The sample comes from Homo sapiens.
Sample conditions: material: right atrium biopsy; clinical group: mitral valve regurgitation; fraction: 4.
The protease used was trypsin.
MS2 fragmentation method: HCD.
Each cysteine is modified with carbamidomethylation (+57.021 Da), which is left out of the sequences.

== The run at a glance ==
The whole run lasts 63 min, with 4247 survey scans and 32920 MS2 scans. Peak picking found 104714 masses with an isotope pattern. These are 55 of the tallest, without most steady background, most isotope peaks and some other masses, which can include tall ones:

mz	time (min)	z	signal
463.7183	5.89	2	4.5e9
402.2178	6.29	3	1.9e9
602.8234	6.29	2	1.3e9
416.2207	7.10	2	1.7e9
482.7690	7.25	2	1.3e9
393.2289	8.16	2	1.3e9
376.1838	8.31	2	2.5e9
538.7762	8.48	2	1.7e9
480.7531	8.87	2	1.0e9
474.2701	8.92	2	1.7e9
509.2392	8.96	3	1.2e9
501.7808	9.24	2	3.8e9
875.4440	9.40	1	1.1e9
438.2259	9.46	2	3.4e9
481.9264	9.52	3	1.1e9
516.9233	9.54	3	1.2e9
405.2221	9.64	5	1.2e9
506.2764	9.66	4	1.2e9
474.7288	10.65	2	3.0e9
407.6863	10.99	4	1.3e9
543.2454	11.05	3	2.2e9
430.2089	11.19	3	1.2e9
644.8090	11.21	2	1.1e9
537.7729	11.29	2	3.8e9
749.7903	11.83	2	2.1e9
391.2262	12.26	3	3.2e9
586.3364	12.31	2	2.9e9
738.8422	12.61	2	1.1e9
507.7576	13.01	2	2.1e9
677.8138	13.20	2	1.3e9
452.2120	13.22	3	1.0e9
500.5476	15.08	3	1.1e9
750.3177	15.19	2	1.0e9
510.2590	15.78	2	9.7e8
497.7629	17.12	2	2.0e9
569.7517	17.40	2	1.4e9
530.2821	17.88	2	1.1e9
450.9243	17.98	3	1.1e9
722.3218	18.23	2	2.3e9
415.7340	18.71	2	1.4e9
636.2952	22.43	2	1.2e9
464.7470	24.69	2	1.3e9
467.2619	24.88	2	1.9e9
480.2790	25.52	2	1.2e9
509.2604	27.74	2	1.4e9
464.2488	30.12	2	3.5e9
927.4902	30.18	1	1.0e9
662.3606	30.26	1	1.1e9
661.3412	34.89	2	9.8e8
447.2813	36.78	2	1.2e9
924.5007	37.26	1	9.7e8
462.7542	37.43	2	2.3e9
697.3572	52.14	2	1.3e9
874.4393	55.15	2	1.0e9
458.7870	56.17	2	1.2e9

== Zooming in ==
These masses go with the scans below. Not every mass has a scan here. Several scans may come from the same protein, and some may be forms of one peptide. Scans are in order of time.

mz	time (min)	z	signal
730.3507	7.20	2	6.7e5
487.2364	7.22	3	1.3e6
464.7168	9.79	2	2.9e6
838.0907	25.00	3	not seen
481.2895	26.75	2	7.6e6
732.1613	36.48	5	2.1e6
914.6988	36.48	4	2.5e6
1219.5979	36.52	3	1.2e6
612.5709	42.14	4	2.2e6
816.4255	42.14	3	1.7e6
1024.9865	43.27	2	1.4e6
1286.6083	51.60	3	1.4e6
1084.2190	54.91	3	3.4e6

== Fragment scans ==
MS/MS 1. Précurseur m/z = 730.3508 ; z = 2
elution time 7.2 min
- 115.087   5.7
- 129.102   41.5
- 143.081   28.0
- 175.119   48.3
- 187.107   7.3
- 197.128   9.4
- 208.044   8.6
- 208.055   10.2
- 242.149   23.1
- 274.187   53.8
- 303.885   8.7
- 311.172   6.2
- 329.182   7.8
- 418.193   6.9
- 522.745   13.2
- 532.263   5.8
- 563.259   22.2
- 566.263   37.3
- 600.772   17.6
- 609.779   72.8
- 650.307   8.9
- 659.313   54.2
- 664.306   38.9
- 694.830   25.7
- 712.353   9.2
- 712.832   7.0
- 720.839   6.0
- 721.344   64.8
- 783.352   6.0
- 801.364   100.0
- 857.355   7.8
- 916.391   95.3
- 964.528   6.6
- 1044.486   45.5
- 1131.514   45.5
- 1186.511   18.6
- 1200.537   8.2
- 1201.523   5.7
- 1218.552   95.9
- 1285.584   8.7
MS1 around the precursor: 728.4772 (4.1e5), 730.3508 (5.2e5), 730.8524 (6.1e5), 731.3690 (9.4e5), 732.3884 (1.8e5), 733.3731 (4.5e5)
Proposed peptide: AAVSSKDHTCEVR
Confidence: 99%
From: Cardiomyopathy-associated protein 5 (CMYA5, Q8N3K9)
Assigned peaks: a2 115.087 | b2 143.081 | y1 175.119 | int. VS 187.107 | b3 242.149 | y2 274.187 | b4-H2O 311.172 | b4 329.182 | int. SSKD 418.193 | y8 2+ 522.745 | y4 563.259 | y9 2+ 566.263 | y10-H2O 2+ 600.772 | y10 2+ 609.779 | y11-H2O 2+ 650.307 | y11 2+ 659.313 | y5 664.306 | y12 2+ 694.830 | parent-H2O 2+ 721.344 | y6-H2O 783.352 | y6 801.364 | y7 916.391 | y8 1044.486 | y9 1131.514 | b11 1186.511 | y10-H2O 1200.537 | y10-NH3 1201.523 | y10 1218.552 | b12 1285.584

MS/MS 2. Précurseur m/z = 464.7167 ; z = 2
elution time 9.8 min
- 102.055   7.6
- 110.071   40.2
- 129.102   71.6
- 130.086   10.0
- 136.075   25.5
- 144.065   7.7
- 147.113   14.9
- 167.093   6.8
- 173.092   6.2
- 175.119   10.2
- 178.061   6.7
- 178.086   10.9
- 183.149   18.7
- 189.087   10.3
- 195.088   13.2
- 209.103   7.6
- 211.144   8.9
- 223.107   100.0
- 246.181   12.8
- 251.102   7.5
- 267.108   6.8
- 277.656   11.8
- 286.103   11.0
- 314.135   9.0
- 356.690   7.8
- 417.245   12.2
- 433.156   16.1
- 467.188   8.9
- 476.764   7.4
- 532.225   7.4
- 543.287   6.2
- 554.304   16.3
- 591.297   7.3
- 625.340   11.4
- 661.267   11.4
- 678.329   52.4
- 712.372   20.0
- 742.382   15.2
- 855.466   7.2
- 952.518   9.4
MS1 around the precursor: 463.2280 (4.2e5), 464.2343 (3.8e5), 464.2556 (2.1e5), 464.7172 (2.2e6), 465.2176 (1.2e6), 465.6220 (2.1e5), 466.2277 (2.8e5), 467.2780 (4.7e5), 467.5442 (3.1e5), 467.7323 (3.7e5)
Proposed peptide: SYSSEEVK
Confidence: 98%
From: Cardiomyopathy-associated protein 5 (CMYA5, Q8N3K9)
Assigned peaks: imm. E 102.055 | y1-H2O 129.102 | y1-NH3 130.086 | imm. Y 136.075 | y1 147.113 | a2 223.107 | y2 246.181 | b2 251.102 | int. SSEE 433.156 | y5 591.297 | y6 678.329

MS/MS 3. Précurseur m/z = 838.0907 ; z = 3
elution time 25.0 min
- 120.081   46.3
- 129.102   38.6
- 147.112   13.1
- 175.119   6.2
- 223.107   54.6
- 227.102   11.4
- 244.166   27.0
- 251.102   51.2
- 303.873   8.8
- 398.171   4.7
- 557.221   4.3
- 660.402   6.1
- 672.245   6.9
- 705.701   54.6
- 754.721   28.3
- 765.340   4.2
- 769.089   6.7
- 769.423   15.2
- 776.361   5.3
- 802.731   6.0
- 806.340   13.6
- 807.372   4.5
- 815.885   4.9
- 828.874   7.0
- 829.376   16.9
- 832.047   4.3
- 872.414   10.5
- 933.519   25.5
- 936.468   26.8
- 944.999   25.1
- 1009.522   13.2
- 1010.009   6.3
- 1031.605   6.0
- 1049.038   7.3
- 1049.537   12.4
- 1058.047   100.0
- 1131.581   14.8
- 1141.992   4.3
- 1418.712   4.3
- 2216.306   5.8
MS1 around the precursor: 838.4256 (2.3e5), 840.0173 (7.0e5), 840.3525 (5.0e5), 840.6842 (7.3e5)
Proposed peptide: SYFPESQN[+0.9840]DVGKQSTKETLKPK
Confidence: 40%
Close rivals: SYFPESQNDVGKQ[+0.9840]STKETLKPK (25%); SYFPESQ[+0.9840]NDVGKQSTKETLKPK (25%); anything else (10%)
From: Ankyrin-3 (ANK3, Q12955)
Assigned peaks, assuming the first: imm. F 120.081 | y1-H2O 129.102 | y1 147.112 | a2 223.107 | int. PE 227.102 | y2 244.166 | b2 251.102 | b3 398.171 | int. PESQN[+0.9840] 557.221 | int. PESQN[+0.9840]D 672.245 | y19 3+ 705.701 | y20 3+ 754.721 | y17 2+ 944.999 | y18 2+ 1009.522 | y9 1031.605 | y19-H2O 2+ 1049.038 | y19-NH3 2+ 1049.537 | y19 2+ 1058.047 | y20 2+ 1131.581

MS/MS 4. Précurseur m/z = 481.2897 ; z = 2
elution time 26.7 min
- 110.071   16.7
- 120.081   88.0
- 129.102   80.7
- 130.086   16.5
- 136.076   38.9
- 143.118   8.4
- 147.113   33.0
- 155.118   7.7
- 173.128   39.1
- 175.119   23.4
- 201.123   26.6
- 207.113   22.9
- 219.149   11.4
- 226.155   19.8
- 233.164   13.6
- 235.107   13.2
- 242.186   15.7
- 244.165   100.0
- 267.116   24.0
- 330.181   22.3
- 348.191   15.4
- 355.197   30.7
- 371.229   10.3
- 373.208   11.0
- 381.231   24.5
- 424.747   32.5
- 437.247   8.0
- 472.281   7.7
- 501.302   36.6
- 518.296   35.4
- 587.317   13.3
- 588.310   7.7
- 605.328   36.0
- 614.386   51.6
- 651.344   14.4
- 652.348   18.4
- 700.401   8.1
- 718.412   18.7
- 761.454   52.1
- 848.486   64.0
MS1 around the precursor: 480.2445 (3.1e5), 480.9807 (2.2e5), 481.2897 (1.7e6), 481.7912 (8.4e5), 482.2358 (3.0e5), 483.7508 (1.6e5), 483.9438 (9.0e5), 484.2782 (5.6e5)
Proposed peptide: LSFLKEPK
Confidence: 99%
From: Ankyrin-3 (ANK3, Q12955)
Assigned peaks: imm. F 120.081 | y1-H2O 129.102 | y1-NH3 130.086 | y1 147.113 | a2 173.128 | b2 201.123 | int. SF-CO 207.113 | y2-H2O 226.155 | int. SF 235.107 | int. LK 242.186 | y2 244.165 | b3-H2O 330.181 | b3 348.191 | y3-H2O 355.197 | int. LKE 371.229 | y3 373.208 | y6 2+ 381.231 | y7 2+ 424.747 | parent-H2O 2+ 472.281 | y4 501.302 | int. FLKE 518.296 | y5 614.386 | b6-H2O 700.401 | b6 718.412 | y6 761.454 | y7 848.486

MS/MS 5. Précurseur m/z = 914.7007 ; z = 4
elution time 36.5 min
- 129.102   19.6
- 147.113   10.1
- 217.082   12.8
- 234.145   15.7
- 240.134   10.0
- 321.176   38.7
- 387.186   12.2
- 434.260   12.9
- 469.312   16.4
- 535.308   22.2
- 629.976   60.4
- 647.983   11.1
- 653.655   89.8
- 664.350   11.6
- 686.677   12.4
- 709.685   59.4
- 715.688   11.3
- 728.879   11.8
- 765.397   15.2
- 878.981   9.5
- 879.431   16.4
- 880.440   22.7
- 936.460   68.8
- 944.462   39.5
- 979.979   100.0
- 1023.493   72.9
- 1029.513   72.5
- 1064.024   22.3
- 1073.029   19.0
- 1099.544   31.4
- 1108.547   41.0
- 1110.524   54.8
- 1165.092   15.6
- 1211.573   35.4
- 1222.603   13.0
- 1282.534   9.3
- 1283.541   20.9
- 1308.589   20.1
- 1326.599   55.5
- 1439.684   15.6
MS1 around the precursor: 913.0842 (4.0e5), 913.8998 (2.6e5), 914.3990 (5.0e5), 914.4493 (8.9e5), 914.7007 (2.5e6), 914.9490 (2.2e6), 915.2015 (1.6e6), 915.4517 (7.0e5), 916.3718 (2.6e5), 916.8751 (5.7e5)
Proposed peptide: KQVLPHSAEESHLSSQEAVSALDTSSGNTETLSSK via the M+1 peak
Confidence: 99%
From: Cardiomyopathy-associated protein 5 (CMYA5, Q8N3K9)
Assigned peaks: y1-H2O 129.102 | y1 147.113 | int. ES 217.082 | y2 234.145 | b2-NH3 240.134 | y3 321.176 | int. EAVS 387.186 | y4 434.260 | b4 469.312 | y5 535.308 | b17 3+ 629.976 | b18 3+ 653.655 | y6 664.350 | b19 3+ 686.677 | b20 3+ 715.688 | b13 2+ 728.879 | y7 765.397 | y8 879.431 | y8 13C 880.440 | y9 936.460 | b17 2+ 944.462 | b18 2+ 979.979 | y10 1023.493 | b19 2+ 1029.513 | b20-H2O 2+ 1064.024 | b20 2+ 1073.029 | b21-H2O 2+ 1099.544 | b21 2+ 1108.547 | y11 1110.524 | b22 2+ 1165.092 | y12 1211.573 | b23 2+ 1222.603 | y13-H2O 1308.589 | y13 1326.599 | y14 1439.684

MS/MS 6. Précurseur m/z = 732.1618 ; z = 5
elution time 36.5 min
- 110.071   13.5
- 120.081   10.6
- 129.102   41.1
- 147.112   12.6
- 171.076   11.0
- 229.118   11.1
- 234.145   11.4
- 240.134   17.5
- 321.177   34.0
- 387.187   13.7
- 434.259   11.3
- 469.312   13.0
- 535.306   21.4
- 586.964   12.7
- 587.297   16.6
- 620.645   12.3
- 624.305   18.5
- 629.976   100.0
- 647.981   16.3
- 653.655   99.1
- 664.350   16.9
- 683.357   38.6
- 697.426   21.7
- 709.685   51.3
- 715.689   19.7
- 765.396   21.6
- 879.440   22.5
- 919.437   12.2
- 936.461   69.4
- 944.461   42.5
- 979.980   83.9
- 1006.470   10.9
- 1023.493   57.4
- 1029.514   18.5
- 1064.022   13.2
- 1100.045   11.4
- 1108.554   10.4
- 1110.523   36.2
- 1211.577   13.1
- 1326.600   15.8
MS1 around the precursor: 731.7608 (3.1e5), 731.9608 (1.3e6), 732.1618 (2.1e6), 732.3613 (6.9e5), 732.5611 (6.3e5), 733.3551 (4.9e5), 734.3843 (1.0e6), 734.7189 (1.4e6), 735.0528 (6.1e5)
Proposed peptide: KQVLPHSAEESHLSSQEAVSALDTSSGNTETLSSK via the M+2 peak
Confidence: 99%
From: Cardiomyopathy-associated protein 5 (CMYA5, Q8N3K9)
Assigned peaks: imm. H 110.071 | y1-H2O 129.102 | y1 147.112 | int. LD 229.118 | y2 234.145 | b2-NH3 240.134 | y3 321.177 | int. EAVS 387.187 | y4 434.259 | b4 469.312 | y5 535.306 | b16 3+ 586.964 | b16 3+ 13C 587.297 | b17 3+ 629.976 | b18 3+ 653.655 | y6 664.350 | b20 3+ 715.689 | y7 765.396 | y8 879.440 | y9-NH3 919.437 | y9 936.461 | b17 2+ 944.461 | b18 2+ 979.980 | y10-NH3 1006.470 | y10 1023.493 | b19 2+ 1029.514 | b20-H2O 2+ 1064.022 | b21 2+ 1108.554 | y11 1110.523 | y12 1211.577 | y13 1326.600

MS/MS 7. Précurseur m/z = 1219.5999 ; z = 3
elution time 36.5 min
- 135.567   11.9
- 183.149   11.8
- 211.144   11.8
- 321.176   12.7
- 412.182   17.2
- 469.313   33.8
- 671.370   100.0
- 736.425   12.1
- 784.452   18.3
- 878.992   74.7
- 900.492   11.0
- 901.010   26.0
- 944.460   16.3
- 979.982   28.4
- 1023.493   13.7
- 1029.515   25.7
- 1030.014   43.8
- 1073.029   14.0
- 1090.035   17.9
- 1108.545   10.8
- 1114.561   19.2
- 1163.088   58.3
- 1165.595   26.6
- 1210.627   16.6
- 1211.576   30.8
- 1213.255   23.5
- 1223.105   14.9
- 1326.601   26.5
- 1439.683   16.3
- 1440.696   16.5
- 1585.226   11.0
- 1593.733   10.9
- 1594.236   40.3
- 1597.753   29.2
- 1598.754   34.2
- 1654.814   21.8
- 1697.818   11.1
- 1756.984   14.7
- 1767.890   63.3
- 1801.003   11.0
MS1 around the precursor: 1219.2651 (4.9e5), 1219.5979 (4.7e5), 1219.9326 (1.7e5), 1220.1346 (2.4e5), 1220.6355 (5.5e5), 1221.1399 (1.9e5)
Proposed peptide: KQVLPHSAEESHLSSQEAVSALDTSSGNTETLSSK via the M+2 peak
Confidence: 90%
From: Cardiomyopathy-associated protein 5 (CMYA5, Q8N3K9)
Assigned peaks: y3 321.176 | b4 469.313 | b17 2+ 944.460 | b18 2+ 979.982 | y10 1023.493 | b19 2+ 1029.515 | b19 2+ 13C 1030.014 | b20 2+ 1073.029 | b21 2+ 1108.545 | y12 1211.576 | parent-NH3 3+ 1213.255 | y13 1326.601 | y14 1439.683 | y14 13C 1440.696 | y31-NH3 2+ 1585.226 | y31 2+ 1593.733 | y31 2+ 13C 1594.236 | y16 1597.753 | y16 13C 1598.754

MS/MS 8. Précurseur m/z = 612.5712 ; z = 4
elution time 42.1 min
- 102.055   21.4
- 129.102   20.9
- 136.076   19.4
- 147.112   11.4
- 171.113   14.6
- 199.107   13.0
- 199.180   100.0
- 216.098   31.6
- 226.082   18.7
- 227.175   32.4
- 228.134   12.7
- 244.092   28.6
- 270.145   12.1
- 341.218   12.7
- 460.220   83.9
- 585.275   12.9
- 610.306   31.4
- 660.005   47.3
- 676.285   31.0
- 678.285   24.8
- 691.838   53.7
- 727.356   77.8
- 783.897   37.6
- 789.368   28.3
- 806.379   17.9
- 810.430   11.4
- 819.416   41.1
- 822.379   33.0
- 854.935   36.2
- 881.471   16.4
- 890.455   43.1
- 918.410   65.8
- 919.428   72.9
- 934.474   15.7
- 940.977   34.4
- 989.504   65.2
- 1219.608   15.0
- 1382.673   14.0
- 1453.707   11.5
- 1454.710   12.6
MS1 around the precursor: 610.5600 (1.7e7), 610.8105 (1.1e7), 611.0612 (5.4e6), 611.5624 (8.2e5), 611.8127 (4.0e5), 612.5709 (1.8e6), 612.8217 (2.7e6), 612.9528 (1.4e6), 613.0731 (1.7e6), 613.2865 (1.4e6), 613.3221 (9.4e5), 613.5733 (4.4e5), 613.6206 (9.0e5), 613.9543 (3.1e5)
Proposed peptide: IINEPTAAAIAYGLDKKGCAGGEK
Confidence: 99%
From: Heat shock-related 70 kDa protein 2 (HSPA2, P54652)
Assigned peaks: imm. E 102.055 | y1-H2O 129.102 | imm. Y 136.076 | y1 147.112 | int. GL 171.113 | int. PT 199.107 | a2 199.180 | int. NE-CO 216.098 | int. NE-H2O 226.082 | b2 227.175 | int. IN 228.134 | int. NE 244.092 | int. PTA 270.145 | b3 341.218 | y12 2+ 610.306 | y20 3+ 660.005 | y7 678.285 | y13 2+ 691.838 | y14 2+ 727.356 | y15 2+ 783.897 | y8 806.379 | b8 810.430 | y16 2+ 819.416 | y17 2+ 854.935 | b9 881.471 | y18 2+ 890.455 | y9 934.474 | y19 2+ 940.977 | y20 2+ 989.504 | y12 1219.608 | y13 1382.673 | y14 1453.707 | y14 13C 1454.710

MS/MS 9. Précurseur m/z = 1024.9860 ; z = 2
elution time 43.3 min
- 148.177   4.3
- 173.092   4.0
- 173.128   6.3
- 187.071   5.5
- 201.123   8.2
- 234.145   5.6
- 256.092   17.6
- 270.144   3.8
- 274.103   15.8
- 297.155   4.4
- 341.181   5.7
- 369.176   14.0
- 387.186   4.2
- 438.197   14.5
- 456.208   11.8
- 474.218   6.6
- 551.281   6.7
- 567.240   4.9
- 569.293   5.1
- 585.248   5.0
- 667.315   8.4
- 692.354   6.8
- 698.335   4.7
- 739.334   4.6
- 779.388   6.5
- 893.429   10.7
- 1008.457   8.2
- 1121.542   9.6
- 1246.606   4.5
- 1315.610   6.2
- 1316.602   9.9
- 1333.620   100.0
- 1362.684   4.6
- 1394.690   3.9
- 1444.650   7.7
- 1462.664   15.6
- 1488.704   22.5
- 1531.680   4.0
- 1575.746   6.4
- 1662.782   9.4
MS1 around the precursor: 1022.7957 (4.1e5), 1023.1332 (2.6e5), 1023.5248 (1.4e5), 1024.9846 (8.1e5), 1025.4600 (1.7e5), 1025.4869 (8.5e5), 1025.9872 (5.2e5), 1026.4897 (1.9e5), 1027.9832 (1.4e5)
Proposed peptide: DASISLEPDLDNSGSNTVSK
Confidence: 99%
From: Cardiomyopathy-associated protein 5 (CMYA5, Q8N3K9)
Assigned peaks: int. SI-CO 173.128 | b2 187.071 | int. SI 201.123 | y2 234.145 | b3-H2O 256.092 | b3 274.103 | b4-H2O 369.176 | b4 387.186 | b5-H2O 456.208 | b5 474.218 | b6-H2O 569.293 | y13 2+ 667.315 | y7 692.354 | b7-H2O 698.335 | y8 779.388 | y9 893.429 | y10 1008.457 | y11 1121.542 | y13-H2O 1315.610 | y13-NH3 1316.602 | y13 1333.620 | y14-H2O 1444.650 | y14 1462.664 | y15 1575.746 | y16 1662.782

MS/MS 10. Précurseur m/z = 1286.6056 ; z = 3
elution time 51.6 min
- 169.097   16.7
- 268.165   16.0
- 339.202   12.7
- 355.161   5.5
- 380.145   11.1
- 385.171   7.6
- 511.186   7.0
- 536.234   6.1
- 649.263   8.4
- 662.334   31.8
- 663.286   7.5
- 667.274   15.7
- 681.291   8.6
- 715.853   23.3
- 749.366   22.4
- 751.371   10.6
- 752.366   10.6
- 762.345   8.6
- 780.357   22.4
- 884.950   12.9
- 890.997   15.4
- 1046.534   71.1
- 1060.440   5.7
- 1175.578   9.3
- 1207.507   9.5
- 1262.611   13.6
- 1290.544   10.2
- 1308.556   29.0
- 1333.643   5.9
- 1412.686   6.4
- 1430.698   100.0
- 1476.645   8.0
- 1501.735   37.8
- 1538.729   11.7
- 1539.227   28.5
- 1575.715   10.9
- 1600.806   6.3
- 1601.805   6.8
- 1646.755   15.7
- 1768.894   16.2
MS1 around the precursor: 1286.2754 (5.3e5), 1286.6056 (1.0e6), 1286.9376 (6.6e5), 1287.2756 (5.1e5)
Proposed peptide: GVSEYMIPSEEKEDTGSFTPAVAPASEPSLSPSTTEK via the M+2 peak
Confidence: 90%
From: Cardiomyopathy-associated protein 5 (CMYA5, Q8N3K9)
Assigned peaks: int. PA 169.097 | int. PAV 268.165 | int. PAVA 339.202 | b4-H2O 355.161 | int. SEY 380.145 | int. PASE 385.171 | int. SEYM 511.186 | b5 536.234 | b6-H2O 649.263 | y6 662.334 | b6 667.274 | y14 2+ 715.853 | y7 749.366 | y15 2+ 751.371 | a7 752.366 | b7-H2O 762.345 | b7 780.357 | y18 2+ 884.950 | y10 1046.534 | y11 1175.578 | y12 1262.611 | y13 1333.643 | y14-H2O 1412.686 | y14 1430.698 | y15 1501.735 | y30 2+ 1538.729 | y30 2+ 13C 1539.227 | y16 1600.806 | y16 13C 1601.805 | y18 1768.894

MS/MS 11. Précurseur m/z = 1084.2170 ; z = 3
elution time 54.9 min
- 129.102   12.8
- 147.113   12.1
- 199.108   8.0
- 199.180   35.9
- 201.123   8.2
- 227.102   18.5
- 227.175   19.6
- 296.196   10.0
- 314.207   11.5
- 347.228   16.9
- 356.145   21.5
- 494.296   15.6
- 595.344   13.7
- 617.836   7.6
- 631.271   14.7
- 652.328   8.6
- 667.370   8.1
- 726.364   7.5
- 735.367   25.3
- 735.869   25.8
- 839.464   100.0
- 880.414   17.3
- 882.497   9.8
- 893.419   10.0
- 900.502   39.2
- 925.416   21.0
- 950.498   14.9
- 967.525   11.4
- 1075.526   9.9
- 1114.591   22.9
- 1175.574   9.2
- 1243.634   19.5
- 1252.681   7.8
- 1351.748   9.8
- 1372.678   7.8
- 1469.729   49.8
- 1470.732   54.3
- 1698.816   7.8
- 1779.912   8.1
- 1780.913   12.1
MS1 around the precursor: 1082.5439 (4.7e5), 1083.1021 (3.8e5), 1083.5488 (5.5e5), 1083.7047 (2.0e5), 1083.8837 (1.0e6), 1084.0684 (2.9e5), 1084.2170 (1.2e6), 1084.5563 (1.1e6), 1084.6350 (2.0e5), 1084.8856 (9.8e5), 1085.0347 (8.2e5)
Proposed peptide: IISLESKEPPASVAEGGNPEEFQPFTFSLK via the M+2 peak
Confidence: 70%
Close rivals: IISLESKEPPASVAEGGN[+0.9840]PEEFQPFTFSLK via the M+1 peak (25%)
From: Cardiomyopathy-associated protein 5 (CMYA5, Q8N3K9)
Assigned peaks, assuming the first: y1-H2O 129.102 | y1 147.113 | int. EP-CO 199.108 | a2 199.180 | int. IS 201.123 | int. EP 227.102 | b2 227.175 | b3-H2O 296.196 | b3 314.207 | y3 347.228 | int. PEE 356.145 | y4 494.296 | y5 595.344 | b12-H2O 2+ 617.836 | int. PEEFQ 631.271 | b13-H2O 2+ 667.370 | y12-H2O 2+ 726.364 | y12 2+ 735.367 | y12 2+ 13C 735.869 | y7 839.464 | b8-H2O 882.497 | b8 900.502 | y8-NH3 950.498 | y8 967.525 | y9 1114.591 | y10 1243.634 | b12 1252.681 | b13 1351.748 | y11 1372.678 | y12 1469.729 | y12 13C 1470.732 | b18 1779.912 | b18 13C 1780.913

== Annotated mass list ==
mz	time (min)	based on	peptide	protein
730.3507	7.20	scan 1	AAVSSKDHTCEVR	CMYA5
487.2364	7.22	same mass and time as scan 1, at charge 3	AAVSSKDHTCEVR	CMYA5
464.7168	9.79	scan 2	SYSSEEVK	CMYA5
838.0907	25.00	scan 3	SYFPESQN[+0.9840]DVGKQSTKETLKPK (site uncertain)	ANK3
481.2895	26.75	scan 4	LSFLKEPK	ANK3
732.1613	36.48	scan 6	KQVLPHSAEESHLSSQEAVSALDTSSGNTETLSSK via the M+2 peak	CMYA5
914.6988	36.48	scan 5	KQVLPHSAEESHLSSQEAVSALDTSSGNTETLSSK via the M+1 peak	CMYA5
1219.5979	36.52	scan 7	KQVLPHSAEESHLSSQEAVSALDTSSGNTETLSSK via the M+2 peak	CMYA5
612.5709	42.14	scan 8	IINEPTAAAIAYGLDKKGCAGGEK	HSPA2
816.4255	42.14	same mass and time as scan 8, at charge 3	IINEPTAAAIAYGLDKKGCAGGEK	HSPA2
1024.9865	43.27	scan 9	DASISLEPDLDNSGSNTVSK	CMYA5
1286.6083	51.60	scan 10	GVSEYMIPSEEKEDTGSFTPAVAPASEPSLSPSTTEK via the M+2 peak	CMYA5
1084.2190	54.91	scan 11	IISLESKEPPASVAEGGNPEEFQPFTFSLK via the M+2 peak (uncertain)	CMYA5

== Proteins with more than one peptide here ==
- Scans 1, 2, 5, 6, 7, 9, 10 and 11: 6 peptides of Cardiomyopathy-associated protein 5 (CMYA5, Q8N3K9). These scans cover residues 264-283, 725-761, 1720-1749 and 1931-1986 of its 4069 residues.
- Scans 3 and 4: 2 peptides of Ankyrin-3 (ANK3, Q12955). These scans cover residues 1412-1419 and 4265-4286 of its 4377 residues.